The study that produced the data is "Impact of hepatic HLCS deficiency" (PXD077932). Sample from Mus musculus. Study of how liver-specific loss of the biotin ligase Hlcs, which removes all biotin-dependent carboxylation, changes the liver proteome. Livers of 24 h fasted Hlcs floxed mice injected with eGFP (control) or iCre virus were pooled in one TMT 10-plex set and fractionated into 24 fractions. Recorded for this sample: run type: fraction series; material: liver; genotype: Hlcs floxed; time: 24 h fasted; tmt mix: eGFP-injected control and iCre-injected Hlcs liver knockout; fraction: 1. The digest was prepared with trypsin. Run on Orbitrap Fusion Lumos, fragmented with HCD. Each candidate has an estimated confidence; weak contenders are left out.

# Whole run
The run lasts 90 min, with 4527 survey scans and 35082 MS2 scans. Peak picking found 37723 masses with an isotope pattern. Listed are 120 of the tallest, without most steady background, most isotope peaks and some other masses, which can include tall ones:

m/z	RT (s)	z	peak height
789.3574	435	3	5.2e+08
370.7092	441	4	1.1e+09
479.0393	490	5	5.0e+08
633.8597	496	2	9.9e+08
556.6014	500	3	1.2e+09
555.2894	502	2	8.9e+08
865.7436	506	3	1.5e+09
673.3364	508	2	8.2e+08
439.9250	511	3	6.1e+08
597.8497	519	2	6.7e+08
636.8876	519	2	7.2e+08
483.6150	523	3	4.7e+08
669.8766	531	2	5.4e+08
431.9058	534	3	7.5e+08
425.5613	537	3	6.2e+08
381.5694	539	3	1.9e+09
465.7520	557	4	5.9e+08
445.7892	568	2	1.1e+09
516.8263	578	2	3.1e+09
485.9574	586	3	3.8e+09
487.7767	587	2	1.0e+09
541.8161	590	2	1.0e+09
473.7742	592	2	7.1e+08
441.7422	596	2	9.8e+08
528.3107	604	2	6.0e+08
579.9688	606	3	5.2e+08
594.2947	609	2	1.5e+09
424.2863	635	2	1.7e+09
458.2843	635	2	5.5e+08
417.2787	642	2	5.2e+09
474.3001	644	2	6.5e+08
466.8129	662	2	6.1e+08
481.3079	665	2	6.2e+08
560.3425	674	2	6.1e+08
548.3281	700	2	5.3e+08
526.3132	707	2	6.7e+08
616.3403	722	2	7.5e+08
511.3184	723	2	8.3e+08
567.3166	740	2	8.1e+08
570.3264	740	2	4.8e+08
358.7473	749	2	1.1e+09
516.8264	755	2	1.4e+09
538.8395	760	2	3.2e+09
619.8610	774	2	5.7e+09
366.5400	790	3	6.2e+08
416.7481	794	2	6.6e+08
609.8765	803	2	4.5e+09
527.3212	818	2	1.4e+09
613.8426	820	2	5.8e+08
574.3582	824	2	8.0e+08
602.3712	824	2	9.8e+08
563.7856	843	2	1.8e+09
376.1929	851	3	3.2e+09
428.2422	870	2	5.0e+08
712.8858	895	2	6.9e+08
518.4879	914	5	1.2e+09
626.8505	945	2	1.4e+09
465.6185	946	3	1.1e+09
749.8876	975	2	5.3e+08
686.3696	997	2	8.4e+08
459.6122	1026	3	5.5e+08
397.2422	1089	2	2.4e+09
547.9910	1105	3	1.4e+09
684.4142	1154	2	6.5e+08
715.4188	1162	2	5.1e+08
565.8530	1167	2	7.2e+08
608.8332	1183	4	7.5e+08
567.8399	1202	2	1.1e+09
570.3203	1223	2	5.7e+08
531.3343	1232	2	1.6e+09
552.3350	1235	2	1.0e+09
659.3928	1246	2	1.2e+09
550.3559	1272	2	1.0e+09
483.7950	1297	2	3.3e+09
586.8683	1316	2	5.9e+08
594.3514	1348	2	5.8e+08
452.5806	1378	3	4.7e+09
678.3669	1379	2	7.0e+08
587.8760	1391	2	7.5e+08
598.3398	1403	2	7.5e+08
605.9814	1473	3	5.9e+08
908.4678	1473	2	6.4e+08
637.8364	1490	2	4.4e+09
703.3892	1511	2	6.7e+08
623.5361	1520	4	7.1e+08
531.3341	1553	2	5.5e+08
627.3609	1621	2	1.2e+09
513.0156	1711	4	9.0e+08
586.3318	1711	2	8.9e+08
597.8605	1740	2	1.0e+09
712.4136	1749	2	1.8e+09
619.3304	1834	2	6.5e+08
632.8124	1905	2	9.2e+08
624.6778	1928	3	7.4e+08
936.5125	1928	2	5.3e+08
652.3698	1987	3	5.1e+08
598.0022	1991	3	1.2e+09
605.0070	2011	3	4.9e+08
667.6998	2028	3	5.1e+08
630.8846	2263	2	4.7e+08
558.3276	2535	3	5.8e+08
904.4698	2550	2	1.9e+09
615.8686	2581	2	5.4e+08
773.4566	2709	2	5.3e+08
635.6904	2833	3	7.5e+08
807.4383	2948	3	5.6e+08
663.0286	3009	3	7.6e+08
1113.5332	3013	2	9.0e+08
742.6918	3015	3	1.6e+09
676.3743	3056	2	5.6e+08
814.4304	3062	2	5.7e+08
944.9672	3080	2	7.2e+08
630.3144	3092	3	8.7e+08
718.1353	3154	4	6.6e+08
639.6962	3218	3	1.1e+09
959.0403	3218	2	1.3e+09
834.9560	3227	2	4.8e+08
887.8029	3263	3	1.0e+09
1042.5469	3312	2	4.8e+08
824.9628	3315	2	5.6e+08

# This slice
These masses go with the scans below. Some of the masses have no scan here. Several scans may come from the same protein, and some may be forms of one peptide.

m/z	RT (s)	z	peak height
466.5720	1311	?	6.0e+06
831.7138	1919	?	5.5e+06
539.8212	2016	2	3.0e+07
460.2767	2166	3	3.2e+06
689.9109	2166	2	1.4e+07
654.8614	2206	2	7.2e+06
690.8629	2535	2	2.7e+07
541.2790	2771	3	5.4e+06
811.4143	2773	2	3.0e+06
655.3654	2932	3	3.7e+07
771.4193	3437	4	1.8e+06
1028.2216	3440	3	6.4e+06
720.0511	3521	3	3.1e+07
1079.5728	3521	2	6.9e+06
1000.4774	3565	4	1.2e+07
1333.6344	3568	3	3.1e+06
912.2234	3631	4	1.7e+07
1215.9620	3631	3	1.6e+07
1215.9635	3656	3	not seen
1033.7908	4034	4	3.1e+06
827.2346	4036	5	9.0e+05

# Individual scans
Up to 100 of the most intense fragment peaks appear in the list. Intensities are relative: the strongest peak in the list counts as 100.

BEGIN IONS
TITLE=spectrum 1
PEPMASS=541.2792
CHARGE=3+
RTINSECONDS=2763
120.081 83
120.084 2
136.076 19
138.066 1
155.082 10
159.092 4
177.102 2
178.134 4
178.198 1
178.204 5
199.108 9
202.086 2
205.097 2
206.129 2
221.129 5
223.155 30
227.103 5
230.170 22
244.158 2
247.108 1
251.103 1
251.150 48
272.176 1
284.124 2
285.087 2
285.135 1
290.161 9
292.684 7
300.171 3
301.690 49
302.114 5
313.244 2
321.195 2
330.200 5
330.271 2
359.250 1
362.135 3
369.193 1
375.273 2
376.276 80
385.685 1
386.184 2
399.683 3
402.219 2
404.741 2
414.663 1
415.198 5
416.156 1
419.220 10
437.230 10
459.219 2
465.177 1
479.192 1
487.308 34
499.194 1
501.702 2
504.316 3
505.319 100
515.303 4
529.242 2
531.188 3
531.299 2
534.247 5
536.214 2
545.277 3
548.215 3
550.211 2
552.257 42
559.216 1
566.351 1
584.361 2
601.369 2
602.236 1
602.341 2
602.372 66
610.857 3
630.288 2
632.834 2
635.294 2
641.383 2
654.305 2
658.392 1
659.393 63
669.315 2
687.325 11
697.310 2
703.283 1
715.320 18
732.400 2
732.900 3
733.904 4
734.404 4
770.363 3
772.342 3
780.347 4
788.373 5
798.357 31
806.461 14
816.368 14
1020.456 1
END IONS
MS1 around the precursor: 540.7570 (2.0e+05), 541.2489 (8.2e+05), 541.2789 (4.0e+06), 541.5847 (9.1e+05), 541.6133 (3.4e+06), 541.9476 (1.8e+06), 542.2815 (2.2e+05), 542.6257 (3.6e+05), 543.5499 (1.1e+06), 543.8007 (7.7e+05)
Shortlist:
- HLWDYTFGPEK(tmt) (prob. 99%)
Ion assignments:
m/z 376.276: y1 +K(tmt)
m/z 505.319: y2 +E
m/z 602.372: y3 +P
m/z 301.690: y3^2
m/z 659.393: y4 +G
m/z 330.200: y4^2
m/z 806.461: y5 +F
m/z 251.150: b2 +HL
m/z 437.230: b3 +W
m/z 552.257: b4 +D
m/z 715.320: b5 +Y
m/z 816.368: b6 +T
m/z 1020.456: b8 +FG
m/z 359.250: y1-NH3
m/z 487.308: y2-H2O
m/z 244.158: y2-H2O^2
m/z 584.361: y3-H2O
m/z 292.684: y3-H2O^2
m/z 641.383: y4-H2O
m/z 321.195: y4-H2O^2
m/z 419.220: b3-H2O
m/z 534.247: b4-H2O
m/z 697.310: b5-H2O
m/z 798.357: b6-H2O
m/z 399.683: b6-H2O^2
m/z 223.155: a2
m/z 687.325: a5
m/z 788.373: a6
m/z 155.082: internal GP
m/z 177.102: internal FG-CO
m/z 199.108: internal PE-CO
m/z 205.097: internal FG
m/z 227.103: internal PE
m/z 272.176: internal LW-CO
m/z 284.124: internal GPE
m/z 300.171: internal LW
m/z 302.114: internal WD
m/z 415.198: internal LWD
m/z 465.177: internal WDY
m/z 120.081: immonium F
m/z 136.076: immonium Y
m/z 159.092: immonium W
m/z 230.170: intact tag

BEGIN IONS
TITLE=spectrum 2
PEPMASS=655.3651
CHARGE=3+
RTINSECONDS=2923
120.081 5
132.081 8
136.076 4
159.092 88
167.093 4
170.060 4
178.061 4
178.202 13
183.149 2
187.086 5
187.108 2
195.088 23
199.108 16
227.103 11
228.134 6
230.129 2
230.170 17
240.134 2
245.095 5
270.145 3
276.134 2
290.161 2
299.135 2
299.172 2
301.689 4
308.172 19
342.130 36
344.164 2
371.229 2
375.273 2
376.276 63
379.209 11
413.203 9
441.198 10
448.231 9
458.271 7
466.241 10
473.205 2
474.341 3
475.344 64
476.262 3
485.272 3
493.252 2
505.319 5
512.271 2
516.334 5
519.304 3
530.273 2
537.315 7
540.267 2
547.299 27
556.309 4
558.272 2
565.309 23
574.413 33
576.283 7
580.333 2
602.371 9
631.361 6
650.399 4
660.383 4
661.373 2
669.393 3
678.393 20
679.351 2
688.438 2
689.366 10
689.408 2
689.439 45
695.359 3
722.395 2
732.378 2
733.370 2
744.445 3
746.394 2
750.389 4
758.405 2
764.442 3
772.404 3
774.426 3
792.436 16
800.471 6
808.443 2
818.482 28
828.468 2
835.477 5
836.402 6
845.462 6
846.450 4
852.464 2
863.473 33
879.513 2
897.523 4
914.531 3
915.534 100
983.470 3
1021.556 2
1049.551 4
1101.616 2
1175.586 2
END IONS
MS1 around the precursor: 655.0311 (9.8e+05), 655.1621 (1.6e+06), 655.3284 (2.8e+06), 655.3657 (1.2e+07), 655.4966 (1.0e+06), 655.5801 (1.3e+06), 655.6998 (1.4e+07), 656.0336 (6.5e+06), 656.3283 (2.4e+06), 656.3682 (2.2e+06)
Shortlist:
- GHIASVLNAWPEDVVK(tmt) (prob. 99%)
Ion assignments:
m/z 376.276: y1 +K(tmt)
m/z 475.344: y2 +V
m/z 574.413: y3 +V
m/z 689.439: y4 +D
m/z 818.482: y5 +E
m/z 915.534: y6 +P
m/z 458.271: y6^2
m/z 1101.616: y7 +W
m/z 195.088: b2 +GH
m/z 308.172: b3 +I
m/z 379.209: b4 +A
m/z 466.241: b5 +S
m/z 565.309: b6 +V
m/z 678.393: b7 +L
m/z 792.436: b8 +N
m/z 863.473: b9 +A
m/z 1049.551: b10 +W
m/z 800.471: y5-H2O
m/z 897.523: y6-H2O
m/z 290.161: b3-H2O
m/z 448.231: b5-H2O
m/z 547.299: b6-H2O
m/z 660.383: b7-H2O
m/z 774.426: b8-H2O
m/z 845.462: b9-H2O
m/z 846.450: b9-NH3
m/z 167.093: a2
m/z 537.315: a6
m/z 650.399: a7
m/z 764.442: a8
m/z 835.477: a9
m/z 1021.556: a10
m/z 187.108: internal SV
m/z 199.108: internal PE-CO
m/z 227.103: internal PE
m/z 228.134: internal LN
m/z 299.172: internal LNA
m/z 342.130: internal PED
m/z 371.229: internal IASV
m/z 441.198: internal PEDV
m/z 540.267: internal PEDVV
m/z 159.092: immonium W
m/z 230.170: intact tag

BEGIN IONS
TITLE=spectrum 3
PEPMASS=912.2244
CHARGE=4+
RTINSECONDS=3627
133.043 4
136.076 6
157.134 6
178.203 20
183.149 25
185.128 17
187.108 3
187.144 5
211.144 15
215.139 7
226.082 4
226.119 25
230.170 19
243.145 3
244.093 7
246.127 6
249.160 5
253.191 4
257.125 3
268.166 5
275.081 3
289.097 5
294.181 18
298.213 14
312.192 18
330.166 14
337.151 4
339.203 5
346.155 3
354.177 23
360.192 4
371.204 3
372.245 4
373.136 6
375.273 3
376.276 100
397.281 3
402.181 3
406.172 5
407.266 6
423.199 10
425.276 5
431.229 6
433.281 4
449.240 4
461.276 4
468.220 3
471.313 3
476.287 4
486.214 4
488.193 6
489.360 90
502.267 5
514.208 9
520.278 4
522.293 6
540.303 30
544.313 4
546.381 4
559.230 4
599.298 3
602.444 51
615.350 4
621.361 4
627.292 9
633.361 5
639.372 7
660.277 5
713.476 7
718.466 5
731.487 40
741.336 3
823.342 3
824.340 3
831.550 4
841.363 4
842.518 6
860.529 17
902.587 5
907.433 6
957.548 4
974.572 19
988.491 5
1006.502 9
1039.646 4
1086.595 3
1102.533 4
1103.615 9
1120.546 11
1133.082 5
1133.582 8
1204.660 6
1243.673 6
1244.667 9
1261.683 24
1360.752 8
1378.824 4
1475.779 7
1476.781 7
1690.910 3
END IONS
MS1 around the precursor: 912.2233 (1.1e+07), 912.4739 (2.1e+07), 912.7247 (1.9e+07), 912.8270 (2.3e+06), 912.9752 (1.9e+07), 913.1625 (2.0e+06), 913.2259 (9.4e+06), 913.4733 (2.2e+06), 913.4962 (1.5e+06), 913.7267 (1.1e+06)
Shortlist:
- LALYTAC(cam)GGVNPQQC(cam)LPITLDVGTENEELLK(tmt) (prob. 99%)
Ion assignments:
m/z 376.276: y1 +K(tmt)
m/z 489.360: y2 +L
m/z 602.444: y3 +L
m/z 731.487: y4 +E
m/z 860.529: y5 +E
m/z 974.572: y6 +N
m/z 1103.615: y7 +E
m/z 1204.660: y8 +T
m/z 1261.683: y9 +G
m/z 1360.752: y10 +V
m/z 1475.779: y11 +D
m/z 185.128: b2 +LA
m/z 298.213: b3 +L
m/z 461.276: b4 +Y
m/z 633.361: b6 +TA
m/z 907.433: b9 +C(cam)GG
m/z 1006.502: b10 +V
m/z 1120.546: b11 +N
m/z 713.476: y4-H2O
m/z 842.518: y5-H2O
m/z 957.548: y6-NH3
m/z 1086.595: y7-NH3
m/z 1243.673: y9-H2O
m/z 1244.667: y9-NH3
m/z 544.313: b5-H2O
m/z 615.350: b6-H2O
m/z 988.491: b10-H2O
m/z 1102.533: b11-H2O
m/z 157.134: a2
m/z 433.281: a4
m/z 183.149: internal LP-CO
m/z 187.144: internal IT-CO
m/z 211.144: internal LP
m/z 215.139: internal IT
m/z 226.082: internal EN-H2O
m/z 226.119: internal PQ
m/z 244.093: internal EN
m/z 257.125: internal QQ
m/z 275.081: internal C(cam)GG
m/z 289.097: internal QC(cam)
m/z 294.181: internal PIT-H2O
m/z 312.192: internal PIT
m/z 330.166: internal TLD
m/z 354.177: internal PQQ
m/z 373.136: internal ENE
m/z 402.181: internal QC(cam)L
m/z 425.276: internal LPIT
m/z 449.240: internal ALYT
m/z 468.220: internal NPQQ
m/z 514.208: internal PQQC(cam)
m/z 540.303: internal PITLD
m/z 627.292: internal PQQC(cam)L
m/z 639.372: internal PITLDV
m/z 133.043: immonium C(cam)
m/z 136.076: immonium Y
m/z 230.170: intact tag
m/z 1476.781: y11 M+1

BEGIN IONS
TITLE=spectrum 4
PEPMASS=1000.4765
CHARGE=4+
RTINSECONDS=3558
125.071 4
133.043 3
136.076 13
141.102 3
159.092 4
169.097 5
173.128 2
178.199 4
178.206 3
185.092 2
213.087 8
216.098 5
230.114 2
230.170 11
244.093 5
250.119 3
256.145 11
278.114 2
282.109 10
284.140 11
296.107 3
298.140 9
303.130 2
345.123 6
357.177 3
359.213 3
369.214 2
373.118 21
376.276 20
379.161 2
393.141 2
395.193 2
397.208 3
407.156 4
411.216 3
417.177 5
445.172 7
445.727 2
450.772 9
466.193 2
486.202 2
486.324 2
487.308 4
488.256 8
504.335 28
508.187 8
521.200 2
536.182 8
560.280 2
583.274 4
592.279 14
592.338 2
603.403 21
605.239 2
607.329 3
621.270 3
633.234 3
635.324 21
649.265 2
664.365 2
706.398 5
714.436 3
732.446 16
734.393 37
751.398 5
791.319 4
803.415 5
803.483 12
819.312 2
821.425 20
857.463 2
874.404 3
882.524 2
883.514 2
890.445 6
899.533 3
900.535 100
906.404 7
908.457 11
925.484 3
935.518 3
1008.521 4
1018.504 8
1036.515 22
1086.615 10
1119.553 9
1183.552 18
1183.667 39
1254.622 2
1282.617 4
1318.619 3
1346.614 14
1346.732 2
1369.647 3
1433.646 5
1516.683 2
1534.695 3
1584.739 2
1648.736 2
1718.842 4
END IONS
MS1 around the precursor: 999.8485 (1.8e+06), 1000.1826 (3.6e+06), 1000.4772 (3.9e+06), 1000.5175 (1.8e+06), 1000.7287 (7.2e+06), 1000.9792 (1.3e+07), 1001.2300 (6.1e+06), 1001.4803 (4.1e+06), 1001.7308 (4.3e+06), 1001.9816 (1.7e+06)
Shortlist:
- (tmt)-EEFVSSQM(ox)YSTNYDQILPDC(cam)YPWPAEVQK(tmt) (prob. 99%)
Ion assignments:
m/z 376.276: y1 +K(tmt)
m/z 504.335: y2 +Q
m/z 603.403: y3 +V
m/z 732.446: y4 +E
m/z 803.483: y5 +A
m/z 900.535: y6 +P
m/z 450.772: y6^2
m/z 1086.615: y7 +W
m/z 1183.667: y8 +P
m/z 592.338: y8^2
m/z 1346.732: y9 +Y
m/z 1718.842: y12 +PDC(cam)
m/z 359.213: b1 +(tmt)-E
m/z 488.256: b2 +E
m/z 635.324: b3 +F
m/z 734.393: b4 +V
m/z 821.425: b5 +S
m/z 908.457: b6 +S
m/z 1036.515: b7 +Q
m/z 1183.552: b8 +M(ox)
m/z 1346.614: b9 +Y
m/z 1433.646: b10 +S
m/z 1534.695: b11 +T
m/z 1648.736: b12 +N
m/z 486.324: y2-H2O
m/z 487.308: y2-NH3
m/z 714.436: y4-H2O
m/z 882.524: y6-H2O
m/z 883.514: y6-NH3
m/z 803.415: b5-H2O
m/z 890.445: b6-H2O
m/z 1018.504: b7-H2O
m/z 1119.553: b8-CH4SO
m/z 1282.617: b9-CH4SO
m/z 1369.647: b10-CH4SO
m/z 1516.683: b11-H2O
m/z 1584.739: b12-CH4SO
m/z 607.329: a3
m/z 706.398: a4
m/z 1008.521: a7
m/z 1318.619: a9
m/z 141.102: internal PA-CO
m/z 169.097: internal PA
m/z 185.092: internal PD-CO
m/z 213.087: internal PD
m/z 216.098: internal SQ
m/z 244.093: internal DQ
m/z 250.119: internal NY-CO
m/z 256.145: internal PW-CO
m/z 278.114: internal NY
m/z 284.140: internal PW
m/z 298.140: internal PAE
m/z 303.130: internal SSQ
m/z 357.177: internal DQI
m/z 373.118: internal PDC(cam)
m/z 379.161: internal TNY
m/z 393.141: internal NYD
m/z 397.208: internal PAEV
m/z 407.156: internal YDQ
m/z 466.193: internal YSTN
m/z 486.202: internal LPDC(cam)
m/z 521.200: internal NYDQ
m/z 536.182: internal PDC(cam)Y
m/z 633.234: internal PDC(cam)YP
m/z 819.312: internal PDC(cam)YPW
m/z 133.043: immonium C(cam)
m/z 136.076: immonium Y
m/z 159.092: immonium W
m/z 230.170: intact tag

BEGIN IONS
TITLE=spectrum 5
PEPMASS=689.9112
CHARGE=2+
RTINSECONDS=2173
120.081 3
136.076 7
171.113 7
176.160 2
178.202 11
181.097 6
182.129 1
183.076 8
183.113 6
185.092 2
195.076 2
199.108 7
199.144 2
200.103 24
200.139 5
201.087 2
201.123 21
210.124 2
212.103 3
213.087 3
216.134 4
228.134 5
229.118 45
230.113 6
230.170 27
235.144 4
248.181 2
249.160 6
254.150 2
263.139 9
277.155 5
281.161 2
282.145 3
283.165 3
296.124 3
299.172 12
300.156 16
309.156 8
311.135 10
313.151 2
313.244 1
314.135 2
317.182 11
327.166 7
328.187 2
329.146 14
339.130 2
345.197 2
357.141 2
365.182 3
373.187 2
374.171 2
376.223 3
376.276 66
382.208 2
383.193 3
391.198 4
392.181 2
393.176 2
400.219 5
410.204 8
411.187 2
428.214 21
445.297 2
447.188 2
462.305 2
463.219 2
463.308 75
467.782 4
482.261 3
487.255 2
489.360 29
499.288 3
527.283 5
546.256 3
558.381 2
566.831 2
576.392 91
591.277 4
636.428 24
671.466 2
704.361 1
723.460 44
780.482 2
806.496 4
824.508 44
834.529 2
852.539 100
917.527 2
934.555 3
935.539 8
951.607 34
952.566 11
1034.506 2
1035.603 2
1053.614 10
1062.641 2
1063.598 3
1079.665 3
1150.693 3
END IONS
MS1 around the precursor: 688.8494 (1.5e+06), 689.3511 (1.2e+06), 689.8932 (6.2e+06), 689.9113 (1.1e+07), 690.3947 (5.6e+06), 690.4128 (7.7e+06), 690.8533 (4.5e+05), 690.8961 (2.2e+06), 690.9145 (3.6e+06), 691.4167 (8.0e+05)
Shortlist:
- VEAQVYILSK(tmt) (prob. 99%)
Ion assignments:
m/z 376.276: y1 +K(tmt)
m/z 463.308: y2 +S
m/z 576.392: y3 +L
m/z 852.539: y5 +YI
m/z 951.607: y6 +V
m/z 1079.665: y7 +Q
m/z 1150.693: y8 +A
m/z 229.118: b2 +VE
m/z 300.156: b3 +A
m/z 428.214: b4 +Q
m/z 527.283: b5 +V
m/z 445.297: y2-H2O
m/z 558.381: y3-H2O
m/z 671.466: y4-H2O
m/z 834.529: y5-H2O
m/z 1062.641: y7-NH3
m/z 282.145: b3-H2O
m/z 410.204: b4-H2O
m/z 411.187: b4-NH3
m/z 201.123: a2
m/z 400.219: a4
m/z 499.288: a5
m/z 183.076: internal EA-H2O
m/z 200.103: internal AQ
m/z 200.139: internal QV-CO
m/z 201.087: internal EA
m/z 228.134: internal QV
m/z 235.144: internal VY-CO
m/z 249.160: internal YI-CO
m/z 263.139: internal VY
m/z 277.155: internal YI
m/z 299.172: internal AQV
m/z 311.135: internal EAQ-H2O
m/z 329.146: internal EAQ
m/z 376.223: internal VYI
m/z 391.198: internal QVY
m/z 136.076: immonium Y
m/z 230.170: intact tag

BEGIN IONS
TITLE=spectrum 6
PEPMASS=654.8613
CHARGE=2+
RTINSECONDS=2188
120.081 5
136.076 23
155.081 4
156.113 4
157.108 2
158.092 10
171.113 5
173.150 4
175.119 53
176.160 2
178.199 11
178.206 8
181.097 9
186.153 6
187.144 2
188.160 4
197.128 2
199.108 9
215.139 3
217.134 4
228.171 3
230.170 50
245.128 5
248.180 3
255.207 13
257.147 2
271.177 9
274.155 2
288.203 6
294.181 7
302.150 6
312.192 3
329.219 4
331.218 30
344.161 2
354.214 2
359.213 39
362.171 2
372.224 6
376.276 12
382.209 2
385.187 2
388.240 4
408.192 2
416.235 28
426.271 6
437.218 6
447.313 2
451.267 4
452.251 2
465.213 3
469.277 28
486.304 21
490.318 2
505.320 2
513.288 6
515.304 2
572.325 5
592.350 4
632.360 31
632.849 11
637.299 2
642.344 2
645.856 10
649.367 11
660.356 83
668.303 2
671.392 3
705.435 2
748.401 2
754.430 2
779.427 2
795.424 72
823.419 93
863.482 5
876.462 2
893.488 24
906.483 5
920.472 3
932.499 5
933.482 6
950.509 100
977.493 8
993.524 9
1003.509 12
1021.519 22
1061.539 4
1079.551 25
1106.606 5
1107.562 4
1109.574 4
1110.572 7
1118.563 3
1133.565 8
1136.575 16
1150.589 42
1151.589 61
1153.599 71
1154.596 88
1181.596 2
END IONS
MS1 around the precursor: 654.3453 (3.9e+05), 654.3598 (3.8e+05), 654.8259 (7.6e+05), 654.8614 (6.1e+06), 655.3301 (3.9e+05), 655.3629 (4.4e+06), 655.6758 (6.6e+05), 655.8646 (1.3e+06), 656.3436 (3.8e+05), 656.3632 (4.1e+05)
Shortlist:
- (tmt)-EGPFYPTLR (prob. 99%)
Ion assignments:
m/z 175.119: y1 +R
m/z 288.203: y2 +L
m/z 486.304: y4 +PT
m/z 649.367: y5 +Y
m/z 893.488: y7 +PF
m/z 950.509: y8 +G
m/z 359.213: b1 +(tmt)-E
m/z 416.235: b2 +G
m/z 513.288: b3 +P
m/z 660.356: b4 +F
m/z 823.419: b5 +Y
m/z 920.472: b6 +P
m/z 1021.519: b7 +T
m/z 157.108: y1-H2O
m/z 158.092: y1-NH3
m/z 271.177: y2-NH3
m/z 372.224: y3-NH3
m/z 469.277: y4-NH3
m/z 876.462: y7-NH3
m/z 932.499: y8-H2O
m/z 933.482: y8-NH3
m/z 642.344: b4-H2O
m/z 1003.509: b7-H2O
m/z 331.218: a1
m/z 388.240: a2
m/z 632.360: a4
m/z 795.424: a5
m/z 993.524: a7
m/z 645.856: precursor-H2O^2
m/z 155.081: internal GP
m/z 171.113: internal PT-CO
m/z 181.097: internal PT-H2O
m/z 187.144: internal TL-CO
m/z 197.128: internal TL-H2O
m/z 199.108: internal PT
m/z 215.139: internal TL
m/z 217.134: internal PF-CO
m/z 245.128: internal PF
m/z 294.181: internal PTL-H2O
m/z 302.150: internal GPF
m/z 312.192: internal PTL
m/z 344.161: internal YPT-H2O
m/z 362.171: internal YPT
m/z 408.192: internal PFY
m/z 465.213: internal GPFY
m/z 120.081: immonium F
m/z 136.076: immonium Y
m/z 230.170: intact tag

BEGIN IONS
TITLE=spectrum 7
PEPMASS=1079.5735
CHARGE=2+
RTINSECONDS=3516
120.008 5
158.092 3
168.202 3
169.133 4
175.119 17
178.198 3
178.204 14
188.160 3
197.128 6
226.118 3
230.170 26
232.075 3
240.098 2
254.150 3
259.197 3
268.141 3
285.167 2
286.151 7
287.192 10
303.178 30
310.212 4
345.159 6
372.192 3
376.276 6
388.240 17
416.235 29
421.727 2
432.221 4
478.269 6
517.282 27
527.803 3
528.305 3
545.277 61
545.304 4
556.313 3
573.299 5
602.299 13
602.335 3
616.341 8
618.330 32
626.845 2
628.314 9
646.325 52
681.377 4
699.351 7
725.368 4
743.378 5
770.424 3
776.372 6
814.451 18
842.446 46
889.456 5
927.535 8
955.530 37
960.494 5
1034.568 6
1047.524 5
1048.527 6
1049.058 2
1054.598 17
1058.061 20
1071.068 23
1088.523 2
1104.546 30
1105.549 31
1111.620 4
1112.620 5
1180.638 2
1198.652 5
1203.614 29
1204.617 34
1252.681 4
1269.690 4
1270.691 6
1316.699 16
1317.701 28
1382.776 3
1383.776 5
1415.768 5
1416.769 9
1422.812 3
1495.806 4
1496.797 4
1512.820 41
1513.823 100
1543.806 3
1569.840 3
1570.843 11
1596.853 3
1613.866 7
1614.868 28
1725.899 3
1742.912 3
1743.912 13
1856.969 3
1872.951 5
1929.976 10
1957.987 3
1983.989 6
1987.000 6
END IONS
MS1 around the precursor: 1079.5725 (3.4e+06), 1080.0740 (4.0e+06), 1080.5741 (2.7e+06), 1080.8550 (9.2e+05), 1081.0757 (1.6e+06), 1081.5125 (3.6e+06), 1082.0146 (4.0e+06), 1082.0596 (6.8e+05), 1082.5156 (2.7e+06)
Shortlist:
- (tmt)-GEETPVIVGSALC(cam)ALEQR (prob. 99%)
Ion assignments:
m/z 175.119: y1 +R
m/z 303.178: y2 +Q
m/z 432.221: y3 +E
m/z 545.304: y4 +L
m/z 616.341: y5 +A
m/z 776.372: y6 +C(cam)
m/z 889.456: y7 +L
m/z 960.494: y8 +A
m/z 1047.524: y9 +S
m/z 1104.546: y10 +G
m/z 1203.614: y11 +V
m/z 1316.699: y12 +I
m/z 1415.768: y13 +V
m/z 1512.820: y14 +P
m/z 1742.912: y16 +ET
m/z 287.192: b1 +(tmt)-G
m/z 416.235: b2 +E
m/z 545.277: b3 +E
m/z 646.325: b4 +T
m/z 743.378: b5 +P
m/z 842.446: b6 +V
m/z 955.530: b7 +I
m/z 1054.598: b8 +V
m/z 1111.620: b9 +G
m/z 1198.652: b10 +S
m/z 1269.690: b11 +A
m/z 1382.776: b12 +L
m/z 158.092: y1-NH3
m/z 285.167: y2-H2O
m/z 286.151: y2-NH3
m/z 1495.806: y14-NH3
m/z 1596.853: y15-NH3
m/z 1725.899: y16-NH3
m/z 628.314: b4-H2O
m/z 725.368: b5-H2O
m/z 1180.638: b10-H2O
m/z 259.197: a1
m/z 388.240: a2
m/z 517.282: a3
m/z 618.330: a4
m/z 814.451: a6
m/z 927.535: a7
m/z 1071.068: precursor-NH3^2
m/z 169.133: internal PV-CO
m/z 197.128: internal PV
m/z 232.075: internal C(cam)A
m/z 310.212: internal PVI
m/z 345.159: internal ALC(cam)
m/z 230.170: intact tag
m/z 1048.527: y9 M+1
m/z 1105.549: y10 M+1
m/z 1112.620: b9 M+1
m/z 1204.617: y11 M+1
m/z 1270.691: b11 M+1
m/z 1383.776: b12 M+1
m/z 1496.797: y14-NH3 M+1

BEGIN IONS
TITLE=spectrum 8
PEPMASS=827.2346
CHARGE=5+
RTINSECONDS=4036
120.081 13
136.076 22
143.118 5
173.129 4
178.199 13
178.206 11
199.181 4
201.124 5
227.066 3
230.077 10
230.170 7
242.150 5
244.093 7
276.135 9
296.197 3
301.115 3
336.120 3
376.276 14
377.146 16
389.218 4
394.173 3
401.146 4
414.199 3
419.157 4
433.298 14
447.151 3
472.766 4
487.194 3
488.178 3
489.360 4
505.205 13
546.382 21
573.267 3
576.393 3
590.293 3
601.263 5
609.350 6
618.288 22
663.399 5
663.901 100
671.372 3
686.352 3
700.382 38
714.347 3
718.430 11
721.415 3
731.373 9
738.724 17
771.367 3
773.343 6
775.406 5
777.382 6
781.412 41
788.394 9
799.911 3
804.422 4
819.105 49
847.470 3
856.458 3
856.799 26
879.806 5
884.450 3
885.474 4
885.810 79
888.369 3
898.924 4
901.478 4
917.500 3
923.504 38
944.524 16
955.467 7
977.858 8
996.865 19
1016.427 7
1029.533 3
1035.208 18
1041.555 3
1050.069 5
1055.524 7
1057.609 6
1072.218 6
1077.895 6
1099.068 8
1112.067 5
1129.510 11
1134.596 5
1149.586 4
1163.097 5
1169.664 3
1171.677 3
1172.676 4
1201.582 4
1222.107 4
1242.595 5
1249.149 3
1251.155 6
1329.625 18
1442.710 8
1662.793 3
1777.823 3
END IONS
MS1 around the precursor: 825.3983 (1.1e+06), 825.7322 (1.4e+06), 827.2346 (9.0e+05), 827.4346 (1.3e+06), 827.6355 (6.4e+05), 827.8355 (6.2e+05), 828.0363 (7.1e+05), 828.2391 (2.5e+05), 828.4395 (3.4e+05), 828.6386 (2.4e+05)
Shortlist:
- NDFQLIGIQDGYLSLLQDSGEVREDLRLPEGDLGK(tmt) (prob. 99%)
Ion assignments:
m/z 376.276: y1 +K(tmt)
m/z 433.298: y2 +G
m/z 546.382: y3 +L
m/z 718.430: y5 +GD
m/z 847.470: y6 +E
m/z 944.524: y7 +P
m/z 472.766: y7^2
m/z 1057.609: y8 +L
m/z 663.901: y10^2 +LR
m/z 721.415: y11^2 +D
m/z 609.350: y14^3 +VRE
m/z 671.372: y16^3 +GE
m/z 1050.069: y17^2 +S
m/z 700.382: y17^3
m/z 738.724: y18^3 +D
m/z 781.412: y19^3 +Q
m/z 819.105: y20^3 +L
m/z 856.799: y21^3 +L
m/z 885.810: y22^3 +S
m/z 923.504: y23^3 +L
m/z 977.858: y24^3 +Y
m/z 996.865: y25^3 +G
m/z 1035.208: y26^3 +D
m/z 1077.895: y27^3 +Q
m/z 1134.596: y29^3 +GI
m/z 804.422: y34^5
m/z 230.077: b2 +ND
m/z 377.146: b3 +F
m/z 505.205: b4 +Q
m/z 618.288: b5 +L
m/z 731.373: b6 +I
m/z 788.394: b7 +G
m/z 901.478: b8 +I
m/z 1029.533: b9 +Q
m/z 1201.582: b11 +DG
m/z 1041.555: y17-NH3^2
m/z 1099.068: y18-NH3^2
m/z 1163.097: y19-NH3^2
m/z 487.194: b4-H2O
m/z 488.178: b4-NH3
m/z 601.263: b5-NH3
m/z 714.347: b6-NH3
m/z 771.367: b7-NH3
m/z 884.450: b8-NH3
m/z 590.293: a5
m/z 173.129: internal LS-CO
m/z 201.124: internal LS
m/z 242.150: internal QL
m/z 244.093: internal QD
m/z 276.135: internal FQ
m/z 301.115: internal QDG
m/z 336.120: internal DGY
m/z 389.218: internal FQL
m/z 414.199: internal GIQD
m/z 120.081: immonium F
m/z 136.076: immonium Y
m/z 230.170: intact tag

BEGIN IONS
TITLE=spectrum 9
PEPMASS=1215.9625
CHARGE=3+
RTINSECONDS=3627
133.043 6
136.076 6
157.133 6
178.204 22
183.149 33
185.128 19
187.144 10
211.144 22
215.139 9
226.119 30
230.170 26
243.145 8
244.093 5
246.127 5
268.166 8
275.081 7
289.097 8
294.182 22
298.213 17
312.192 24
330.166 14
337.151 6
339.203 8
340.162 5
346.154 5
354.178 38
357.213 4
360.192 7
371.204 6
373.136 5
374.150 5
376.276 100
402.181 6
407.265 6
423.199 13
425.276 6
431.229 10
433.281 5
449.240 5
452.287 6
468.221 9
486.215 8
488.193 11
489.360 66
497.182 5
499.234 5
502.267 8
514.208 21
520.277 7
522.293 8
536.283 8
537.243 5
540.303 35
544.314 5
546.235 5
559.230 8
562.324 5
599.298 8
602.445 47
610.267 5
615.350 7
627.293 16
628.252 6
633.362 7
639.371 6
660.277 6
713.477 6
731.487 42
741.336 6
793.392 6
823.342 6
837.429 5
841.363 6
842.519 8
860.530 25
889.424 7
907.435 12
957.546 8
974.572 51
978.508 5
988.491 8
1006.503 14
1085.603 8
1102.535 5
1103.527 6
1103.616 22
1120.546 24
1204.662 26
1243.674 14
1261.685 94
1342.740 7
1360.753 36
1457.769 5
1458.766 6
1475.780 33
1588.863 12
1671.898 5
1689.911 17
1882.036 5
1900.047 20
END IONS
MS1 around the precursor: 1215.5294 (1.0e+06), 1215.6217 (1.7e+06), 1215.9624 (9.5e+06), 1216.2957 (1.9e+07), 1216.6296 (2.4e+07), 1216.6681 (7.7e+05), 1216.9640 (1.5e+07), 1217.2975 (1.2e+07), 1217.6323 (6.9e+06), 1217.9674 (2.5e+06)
The same neutral mass as scan 3, in a different charge state and at about the same time. The peaks in common include that scan's y4, y5, y6, y7, y8, y9, y10 and y11.
Shortlist:
- LALYTAC(cam)GGVNPQQC(cam)LPITLDVGTENEELLK(tmt) (prob. 99%)
Ion assignments:
m/z 376.276: y1 +K(tmt)
m/z 489.360: y2 +L
m/z 602.445: y3 +L
m/z 731.487: y4 +E
m/z 860.530: y5 +E
m/z 974.572: y6 +N
m/z 1103.616: y7 +E
m/z 1204.662: y8 +T
m/z 1261.685: y9 +G
m/z 1360.753: y10 +V
m/z 1475.780: y11 +D
m/z 1588.863: y12 +L
m/z 1689.911: y13 +T
m/z 1900.047: y15 +PI
m/z 185.128: b2 +LA
m/z 298.213: b3 +L
m/z 562.324: b5 +YT
m/z 633.362: b6 +A
m/z 793.392: b7 +C(cam)
m/z 907.435: b9 +GG
m/z 1006.503: b10 +V
m/z 1120.546: b11 +N
m/z 713.477: y4-H2O
m/z 842.519: y5-H2O
m/z 957.546: y6-NH3
m/z 1085.603: y7-H2O
m/z 1243.674: y9-H2O
m/z 1342.740: y10-H2O
m/z 1457.769: y11-H2O
m/z 1458.766: y11-NH3
m/z 1671.898: y13-H2O
m/z 1882.036: y15-H2O
m/z 544.314: b5-H2O
m/z 615.350: b6-H2O
m/z 889.424: b9-H2O
m/z 988.491: b10-H2O
m/z 1102.535: b11-H2O
m/z 1103.527: b11-NH3
m/z 157.133: a2
m/z 978.508: a10
m/z 183.149: internal LP-CO
m/z 187.144: internal IT-CO
m/z 211.144: internal LP
m/z 215.139: internal IT
m/z 226.119: internal PQ
m/z 244.093: internal EN
m/z 275.081: internal C(cam)GG
m/z 289.097: internal QC(cam)
m/z 294.182: internal PIT-H2O
m/z 312.192: internal PIT
m/z 330.166: internal TLD
m/z 340.162: internal NPQ
m/z 354.178: internal PQQ
m/z 373.136: internal ENE
m/z 374.150: internal C(cam)GGV
m/z 402.181: internal QC(cam)L
m/z 425.276: internal LPIT
m/z 449.240: internal ALYT
m/z 468.221: internal NPQQ
m/z 499.234: internal QC(cam)LP
m/z 514.208: internal PQQC(cam)
m/z 540.303: internal PITLD
m/z 627.293: internal PQQC(cam)L
m/z 639.371: internal PITLDV
m/z 133.043: immonium C(cam)
m/z 136.076: immonium Y
m/z 230.170: intact tag

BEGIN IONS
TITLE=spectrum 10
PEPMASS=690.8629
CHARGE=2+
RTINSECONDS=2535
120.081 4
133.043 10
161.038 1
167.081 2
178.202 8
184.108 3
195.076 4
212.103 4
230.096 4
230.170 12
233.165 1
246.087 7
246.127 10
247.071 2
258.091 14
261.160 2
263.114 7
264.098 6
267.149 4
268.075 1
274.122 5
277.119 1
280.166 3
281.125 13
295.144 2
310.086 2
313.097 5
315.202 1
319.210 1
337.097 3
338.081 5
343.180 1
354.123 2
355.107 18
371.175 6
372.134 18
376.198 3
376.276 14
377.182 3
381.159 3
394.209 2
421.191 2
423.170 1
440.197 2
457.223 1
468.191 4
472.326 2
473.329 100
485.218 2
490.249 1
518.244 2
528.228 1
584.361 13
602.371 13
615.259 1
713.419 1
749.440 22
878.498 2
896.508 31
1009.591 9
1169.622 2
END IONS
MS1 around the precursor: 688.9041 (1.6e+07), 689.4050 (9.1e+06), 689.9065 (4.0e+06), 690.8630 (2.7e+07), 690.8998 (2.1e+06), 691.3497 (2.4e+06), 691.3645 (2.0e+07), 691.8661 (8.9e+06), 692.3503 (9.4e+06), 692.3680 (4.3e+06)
Shortlist:
- NPC(cam)IFFEPK(tmt) (prob. 99%)
Ion assignments:
m/z 376.276: y1 +K(tmt)
m/z 473.329: y2 +P
m/z 602.371: y3 +E
m/z 749.440: y4 +F
m/z 896.508: y5 +F
m/z 1009.591: y6 +I
m/z 1169.622: y7 +C(cam)
m/z 212.103: b2 +NP
m/z 372.134: b3 +C(cam)
m/z 485.218: b4 +I
m/z 584.361: y3-H2O
m/z 878.498: y5-H2O
m/z 195.076: b2-NH3
m/z 354.123: b3-H2O
m/z 355.107: b3-NH3
m/z 468.191: b4-NH3
m/z 615.259: b5-NH3
m/z 184.108: a2
m/z 457.223: a4
m/z 230.096: internal PC(cam)-CO
m/z 233.165: internal IF-CO
m/z 246.127: internal C(cam)I-CO
m/z 258.091: internal PC(cam)
m/z 261.160: internal IF
m/z 267.149: internal FF-CO
m/z 274.122: internal C(cam)I
m/z 277.119: internal FE
m/z 295.144: internal FF
m/z 371.175: internal PC(cam)I
m/z 421.191: internal C(cam)IF
m/z 518.244: internal PC(cam)IF
m/z 120.081: immonium F
m/z 133.043: immonium C(cam)
m/z 230.170: intact tag

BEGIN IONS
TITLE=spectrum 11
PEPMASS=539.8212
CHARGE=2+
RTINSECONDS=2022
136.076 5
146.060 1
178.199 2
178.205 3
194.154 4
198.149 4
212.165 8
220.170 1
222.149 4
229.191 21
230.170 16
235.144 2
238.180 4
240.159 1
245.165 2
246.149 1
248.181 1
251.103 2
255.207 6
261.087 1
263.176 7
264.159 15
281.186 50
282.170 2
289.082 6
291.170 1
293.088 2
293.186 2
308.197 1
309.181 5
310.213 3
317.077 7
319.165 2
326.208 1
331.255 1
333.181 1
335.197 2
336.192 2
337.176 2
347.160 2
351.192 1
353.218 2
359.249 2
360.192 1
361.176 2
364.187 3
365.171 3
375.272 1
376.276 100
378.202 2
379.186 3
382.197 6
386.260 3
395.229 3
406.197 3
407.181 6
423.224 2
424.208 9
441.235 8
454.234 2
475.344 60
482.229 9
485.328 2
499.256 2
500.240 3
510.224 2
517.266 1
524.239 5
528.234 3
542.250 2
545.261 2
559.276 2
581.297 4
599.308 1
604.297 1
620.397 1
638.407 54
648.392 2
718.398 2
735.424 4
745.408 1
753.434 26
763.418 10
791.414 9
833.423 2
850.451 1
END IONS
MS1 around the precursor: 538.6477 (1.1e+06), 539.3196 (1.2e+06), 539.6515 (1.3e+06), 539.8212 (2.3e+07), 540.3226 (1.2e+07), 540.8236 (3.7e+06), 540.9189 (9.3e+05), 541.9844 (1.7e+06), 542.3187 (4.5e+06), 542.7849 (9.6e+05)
Shortlist: unknown

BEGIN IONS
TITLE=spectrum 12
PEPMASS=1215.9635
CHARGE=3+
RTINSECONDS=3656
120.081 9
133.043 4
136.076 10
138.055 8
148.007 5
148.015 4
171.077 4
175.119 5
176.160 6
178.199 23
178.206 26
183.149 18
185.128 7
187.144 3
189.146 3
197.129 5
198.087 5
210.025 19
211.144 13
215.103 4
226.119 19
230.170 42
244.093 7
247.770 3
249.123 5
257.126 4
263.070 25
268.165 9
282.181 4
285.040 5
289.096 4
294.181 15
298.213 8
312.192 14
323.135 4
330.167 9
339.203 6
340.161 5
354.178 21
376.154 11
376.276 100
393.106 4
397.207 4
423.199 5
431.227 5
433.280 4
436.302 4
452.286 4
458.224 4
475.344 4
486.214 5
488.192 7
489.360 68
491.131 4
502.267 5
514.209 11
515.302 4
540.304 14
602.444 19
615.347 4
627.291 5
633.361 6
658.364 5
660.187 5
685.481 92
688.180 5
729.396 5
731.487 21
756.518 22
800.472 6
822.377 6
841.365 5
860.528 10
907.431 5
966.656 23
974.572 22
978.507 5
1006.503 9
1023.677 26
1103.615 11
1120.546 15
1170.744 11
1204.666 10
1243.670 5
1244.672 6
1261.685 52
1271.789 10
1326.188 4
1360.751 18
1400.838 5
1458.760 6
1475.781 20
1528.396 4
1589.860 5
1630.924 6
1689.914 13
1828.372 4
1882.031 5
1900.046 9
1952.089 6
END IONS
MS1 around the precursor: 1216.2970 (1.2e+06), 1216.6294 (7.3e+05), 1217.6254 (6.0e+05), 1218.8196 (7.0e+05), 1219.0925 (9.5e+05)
The same neutral mass as scan 3, at another charge and at about the same time. Recurring here: that scan's y4, y5, y6, y7, y8, y9, y10 and y11.
Shortlist:
- LALYTAC(cam)GGVNPQQC(cam)LPITLDVGTENEELLK(tmt) (prob. 99%)
Ion assignments:
m/z 376.276: y1 +K(tmt)
m/z 489.360: y2 +L
m/z 602.444: y3 +L
m/z 731.487: y4 +E
m/z 860.528: y5 +E
m/z 974.572: y6 +N
m/z 1103.615: y7 +E
m/z 1204.666: y8 +T
m/z 1261.685: y9 +G
m/z 1360.751: y10 +V
m/z 1475.781: y11 +D
m/z 1689.914: y13 +TL
m/z 1900.046: y15 +PI
m/z 185.128: b2 +LA
m/z 298.213: b3 +L
m/z 633.361: b6 +YTA
m/z 907.431: b9 +C(cam)GG
m/z 1006.503: b10 +V
m/z 1120.546: b11 +N
m/z 1243.670: y9-H2O
m/z 1458.760: y11-NH3
m/z 729.396: y11-H2O^2
m/z 1882.031: y15-H2O
m/z 615.347: b6-H2O
m/z 978.507: a10
m/z 289.096: internal AC(cam)G
m/z 294.181: internal PIT-H2O
m/z 312.192: internal PIT
m/z 330.167: internal TLD
m/z 340.161: internal NPQ
m/z 354.178: internal PQQ
m/z 514.209: internal PQQC(cam)
m/z 540.304: internal PITLD
m/z 627.291: internal PQQC(cam)L
m/z 133.043: immonium C(cam)
m/z 136.076: immonium Y
m/z 230.170: intact tag
m/z 1244.672: y9-H2O M+1

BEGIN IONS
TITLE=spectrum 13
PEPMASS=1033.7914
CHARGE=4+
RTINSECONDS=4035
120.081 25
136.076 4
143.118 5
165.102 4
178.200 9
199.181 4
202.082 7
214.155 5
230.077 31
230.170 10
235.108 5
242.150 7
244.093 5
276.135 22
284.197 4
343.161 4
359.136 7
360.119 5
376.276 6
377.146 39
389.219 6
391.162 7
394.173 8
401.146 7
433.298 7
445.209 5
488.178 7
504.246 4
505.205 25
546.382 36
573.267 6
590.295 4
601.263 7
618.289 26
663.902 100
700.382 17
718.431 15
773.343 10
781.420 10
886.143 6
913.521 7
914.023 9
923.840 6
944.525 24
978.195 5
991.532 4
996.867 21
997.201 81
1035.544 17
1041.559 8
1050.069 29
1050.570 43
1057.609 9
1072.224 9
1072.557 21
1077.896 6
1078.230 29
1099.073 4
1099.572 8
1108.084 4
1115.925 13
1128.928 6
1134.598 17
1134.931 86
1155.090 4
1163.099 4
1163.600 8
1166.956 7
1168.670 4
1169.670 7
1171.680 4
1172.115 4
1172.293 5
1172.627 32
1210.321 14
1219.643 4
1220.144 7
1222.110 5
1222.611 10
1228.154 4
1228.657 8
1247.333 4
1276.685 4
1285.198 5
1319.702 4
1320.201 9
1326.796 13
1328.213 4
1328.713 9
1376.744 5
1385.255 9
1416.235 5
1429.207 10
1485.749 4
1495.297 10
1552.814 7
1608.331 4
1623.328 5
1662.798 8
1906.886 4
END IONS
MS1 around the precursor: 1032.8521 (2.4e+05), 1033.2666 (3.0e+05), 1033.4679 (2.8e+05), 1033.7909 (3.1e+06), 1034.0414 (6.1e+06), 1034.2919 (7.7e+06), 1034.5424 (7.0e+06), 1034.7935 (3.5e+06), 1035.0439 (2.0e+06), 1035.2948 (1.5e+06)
Same neutral mass as scan 8, at another charge and at about the same time. The peaks in common include that scan's y7, y8, y10^2, y17^2, y17^3, y25^3, y27^3 and y29^3.
Shortlist:
- NDFQLIGIQDGYLSLLQDSGEVREDLRLPEGDLGK(tmt) (prob. 99%)
Ion assignments:
m/z 376.276: y1 +K(tmt)
m/z 433.298: y2 +G
m/z 546.382: y3 +L
m/z 718.431: y5 +GD
m/z 944.525: y7 +PE
m/z 1057.609: y8 +L
m/z 1326.796: y10 +LR
m/z 663.902: y10^2
m/z 913.521: y14^2
m/z 1050.069: y17^2 +SGE
m/z 700.382: y17^3
m/z 1228.154: y20^2 +LQD
m/z 1328.213: y22^2 +SL
m/z 996.867: y25^3 +GYL
m/z 1077.896: y27^3 +QD
m/z 1134.598: y29^3 +GI
m/z 1172.293: y30^3 +I
m/z 230.077: b2 +ND
m/z 377.146: b3 +F
m/z 505.205: b4 +Q
m/z 618.289: b5 +L
m/z 1041.559: y17-NH3^2
m/z 1099.073: y18-NH3^2
m/z 1163.099: y19-NH3^2
m/z 1219.643: y20-NH3^2
m/z 1319.702: y22-NH3^2
m/z 359.136: b3-H2O
m/z 360.119: b3-NH3
m/z 488.178: b4-NH3
m/z 601.263: b5-NH3
m/z 202.082: a2
m/z 590.295: a5
m/z 214.155: internal QL-CO
m/z 242.150: internal QL
m/z 244.093: internal QD
m/z 276.135: internal FQ
m/z 284.197: internal LIG
m/z 343.161: internal GDLG
m/z 389.219: internal FQL
m/z 391.162: internal DFQ
m/z 504.246: internal DFQL
m/z 120.081: immonium F
m/z 136.076: immonium Y
m/z 230.170: intact tag
m/z 914.023: y14^2 M+1
m/z 1050.570: y17^2 M+1
m/z 1099.572: y18-NH3^2 M+1
m/z 1163.600: y19-NH3^2 M+1
m/z 1220.144: y20-NH3^2 M+1
m/z 1228.657: y20^2 M+1
m/z 1320.201: y22-NH3^2 M+1
m/z 1328.713: y22^2 M+1

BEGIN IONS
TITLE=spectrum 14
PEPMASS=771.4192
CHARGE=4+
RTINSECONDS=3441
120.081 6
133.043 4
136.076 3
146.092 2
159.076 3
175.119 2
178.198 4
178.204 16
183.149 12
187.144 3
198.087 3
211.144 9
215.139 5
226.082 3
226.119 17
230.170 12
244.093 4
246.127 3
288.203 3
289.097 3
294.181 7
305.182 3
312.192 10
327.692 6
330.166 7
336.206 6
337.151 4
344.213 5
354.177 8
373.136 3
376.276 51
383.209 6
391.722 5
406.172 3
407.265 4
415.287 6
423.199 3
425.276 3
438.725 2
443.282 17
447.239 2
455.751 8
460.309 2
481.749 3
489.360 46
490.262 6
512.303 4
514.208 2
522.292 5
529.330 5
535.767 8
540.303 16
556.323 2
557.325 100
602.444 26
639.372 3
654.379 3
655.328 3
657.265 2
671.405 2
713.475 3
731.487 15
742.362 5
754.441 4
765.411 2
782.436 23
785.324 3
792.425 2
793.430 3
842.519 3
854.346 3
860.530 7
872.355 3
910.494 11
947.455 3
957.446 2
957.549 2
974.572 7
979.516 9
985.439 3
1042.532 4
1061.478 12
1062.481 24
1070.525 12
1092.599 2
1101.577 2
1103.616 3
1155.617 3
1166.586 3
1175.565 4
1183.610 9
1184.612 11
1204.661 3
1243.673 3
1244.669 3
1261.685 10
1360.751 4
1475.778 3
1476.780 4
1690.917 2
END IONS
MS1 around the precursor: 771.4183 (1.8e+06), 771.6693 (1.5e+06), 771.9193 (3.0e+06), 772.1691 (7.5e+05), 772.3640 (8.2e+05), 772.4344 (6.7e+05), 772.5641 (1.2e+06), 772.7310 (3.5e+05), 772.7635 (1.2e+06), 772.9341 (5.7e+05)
Compared with scan 9, this peptide measures about 563.22 Da lighter. The peaks in common include scan 9's y4, y5, y6, y7, y8, y9, y10 and y11. Shifted by that mass: that scan's b9 to 344.213 (b2 here), b10 to 443.282 (b3 here), b11 to 557.325 (b4 here).
Shortlist:
- (tmt)-GGVNPQQC(cam)LPITLDVGTENEELLK(tmt) (prob. 99%)
Ion assignments:
m/z 376.276: y1 +K(tmt)
m/z 489.360: y2 +L
m/z 602.444: y3 +L
m/z 731.487: y4 +E
m/z 860.530: y5 +E
m/z 974.572: y6 +N
m/z 1103.616: y7 +E
m/z 1204.661: y8 +T
m/z 1261.685: y9 +G
m/z 1360.751: y10 +V
m/z 1475.778: y11 +D
m/z 344.213: b2 +(tmt)-GG
m/z 443.282: b3 +V
m/z 557.325: b4 +N
m/z 654.379: b5 +P
m/z 782.436: b6 +Q
m/z 910.494: b7 +Q
m/z 1070.525: b8 +C(cam)
m/z 1183.610: b9 +L
m/z 713.475: y4-H2O
m/z 842.519: y5-H2O
m/z 957.549: y6-NH3
m/z 1243.673: y9-H2O
m/z 1244.669: y9-NH3
m/z 540.303: b4-NH3
m/z 765.411: b6-NH3
m/z 1166.586: b9-NH3
m/z 1476.780: b12-H2O
m/z 415.287: a3
m/z 529.330: a4
m/z 754.441: a6
m/z 1042.532: a8
m/z 1155.617: a9
m/z 159.076: internal GT
m/z 183.149: internal LP-CO
m/z 187.144: internal IT-CO
m/z 211.144: internal LP
m/z 215.139: internal IT
m/z 226.082: internal EN-H2O
m/z 226.119: internal PQ
m/z 244.093: internal EN
m/z 289.097: internal QC(cam)
m/z 294.181: internal PIT-H2O
m/z 312.192: internal PIT
m/z 330.166: internal TLD
m/z 354.177: internal PQQ
m/z 373.136: internal ENE
m/z 425.276: internal LPIT
m/z 514.208: internal PQQC(cam)
m/z 639.372: internal PITLDV
m/z 133.043: immonium C(cam)
m/z 230.170: intact tag
m/z 1184.612: b9 M+1

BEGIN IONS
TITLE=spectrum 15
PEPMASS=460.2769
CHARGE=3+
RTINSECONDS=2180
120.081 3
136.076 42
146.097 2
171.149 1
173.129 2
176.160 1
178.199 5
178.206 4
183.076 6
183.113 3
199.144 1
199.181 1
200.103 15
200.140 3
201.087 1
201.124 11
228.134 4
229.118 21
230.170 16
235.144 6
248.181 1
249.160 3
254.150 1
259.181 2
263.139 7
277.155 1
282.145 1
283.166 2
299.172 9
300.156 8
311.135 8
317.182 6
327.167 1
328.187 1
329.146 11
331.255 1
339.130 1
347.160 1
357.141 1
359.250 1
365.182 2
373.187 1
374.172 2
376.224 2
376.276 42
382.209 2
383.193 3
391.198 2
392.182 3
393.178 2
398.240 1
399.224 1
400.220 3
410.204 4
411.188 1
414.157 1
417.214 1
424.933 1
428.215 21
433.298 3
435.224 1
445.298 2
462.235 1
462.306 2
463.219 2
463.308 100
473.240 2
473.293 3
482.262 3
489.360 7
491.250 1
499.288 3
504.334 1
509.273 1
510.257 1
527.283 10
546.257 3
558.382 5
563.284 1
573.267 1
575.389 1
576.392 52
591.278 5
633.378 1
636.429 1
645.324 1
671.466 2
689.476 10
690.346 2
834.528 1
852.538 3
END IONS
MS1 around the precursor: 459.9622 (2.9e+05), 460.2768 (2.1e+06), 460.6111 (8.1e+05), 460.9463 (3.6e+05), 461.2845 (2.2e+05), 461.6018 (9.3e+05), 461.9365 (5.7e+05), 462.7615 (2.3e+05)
Same neutral mass as scan 5, in a different charge state and at about the same time. Recurring here: scan 5's b2, b3, b4, b5, y1, y2, y3 and y5.
Shortlist:
- VEAQVYILSK(tmt) (prob. 99%)
Ion assignments:
m/z 376.276: y1 +K(tmt)
m/z 463.308: y2 +S
m/z 576.392: y3 +L
m/z 689.476: y4 +I
m/z 852.538: y5 +Y
m/z 229.118: b2 +VE
m/z 300.156: b3 +A
m/z 428.215: b4 +Q
m/z 527.283: b5 +V
m/z 690.346: b6 +Y
m/z 359.250: y1-NH3
m/z 445.298: y2-H2O
m/z 558.382: y3-H2O
m/z 671.466: y4-H2O
m/z 834.528: y5-H2O
m/z 282.145: b3-H2O
m/z 410.204: b4-H2O
m/z 411.188: b4-NH3
m/z 509.273: b5-H2O
m/z 510.257: b5-NH3
m/z 201.124: a2
m/z 400.220: a4
m/z 499.288: a5
m/z 183.076: internal EA-H2O
m/z 200.103: internal AQ
m/z 200.140: internal QV-CO
m/z 201.087: internal EA
m/z 228.134: internal QV
m/z 235.144: internal VY-CO
m/z 249.160: internal YI-CO
m/z 263.139: internal VY
m/z 277.155: internal YI
m/z 299.172: internal AQV
m/z 311.135: internal EAQ-H2O
m/z 329.146: internal EAQ
m/z 376.224: internal VYI
m/z 391.198: internal QVY
m/z 462.235: internal AQVY
m/z 136.076: immonium Y
m/z 230.170: intact tag

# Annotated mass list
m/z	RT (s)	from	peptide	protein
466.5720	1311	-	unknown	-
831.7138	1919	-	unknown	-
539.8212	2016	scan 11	unknown	-
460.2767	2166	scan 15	VEAQVYILSK(tmt)	Tufm
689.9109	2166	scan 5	VEAQVYILSK(tmt)	Tufm
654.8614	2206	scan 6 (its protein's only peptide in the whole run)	(tmt)-EGPFYPTLR	Mcts1 (rests on one peptide)
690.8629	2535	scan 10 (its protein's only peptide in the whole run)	NPC(cam)IFFEPK(tmt)	Bckdhb (rests on one peptide)
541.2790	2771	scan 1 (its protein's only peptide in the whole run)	HLWDYTFGPEK(tmt)	Actr2 (rests on one peptide)
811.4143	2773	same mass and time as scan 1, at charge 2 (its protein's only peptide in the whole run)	HLWDYTFGPEK(tmt)	Actr2 (rests on one peptide)
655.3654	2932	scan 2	GHIASVLNAWPEDVVK(tmt)	Me1
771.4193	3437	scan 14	(tmt)-GGVNPQQC(cam)LPITLDVGTENEELLK(tmt)	Me1
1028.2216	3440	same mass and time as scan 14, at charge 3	(tmt)-GGVNPQQC(cam)LPITLDVGTENEELLK(tmt)	Me1
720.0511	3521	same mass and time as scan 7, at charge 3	(tmt)-GEETPVIVGSALC(cam)ALEQR	Tufm
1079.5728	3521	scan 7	(tmt)-GEETPVIVGSALC(cam)ALEQR	Tufm
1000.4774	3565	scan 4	(tmt)-EEFVSSQM(ox)YSTNYDQILPDC(cam)YPWPAEVQK(tmt)	Me1
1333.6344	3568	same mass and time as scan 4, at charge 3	(tmt)-EEFVSSQM(ox)YSTNYDQILPDC(cam)YPWPAEVQK(tmt)	Me1
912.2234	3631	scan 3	LALYTAC(cam)GGVNPQQC(cam)LPITLDVGTENEELLK(tmt)	Me1
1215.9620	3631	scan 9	LALYTAC(cam)GGVNPQQC(cam)LPITLDVGTENEELLK(tmt)	Me1
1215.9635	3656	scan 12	LALYTAC(cam)GGVNPQQC(cam)LPITLDVGTENEELLK(tmt)	Me1
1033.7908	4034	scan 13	NDFQLIGIQDGYLSLLQDSGEVREDLRLPEGDLGK(tmt)	Eif5a
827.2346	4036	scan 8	NDFQLIGIQDGYLSLLQDSGEVREDLRLPEGDLGK(tmt)	Eif5a

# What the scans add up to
- Scans 2, 3, 4, 9, 12 and 14: 4 peptides of NADP-dependent malic enzyme (Me1, P06801). These scans cover residues 131-146, 174-204 and 537-565 of its 572 residues.
- Scans 5, 7 and 15: 2 peptides of Elongation factor Tu, mitochondrial (Tufm, Q8BFR5). These scans cover residues 210-227 and 352-361 of its 452 residues.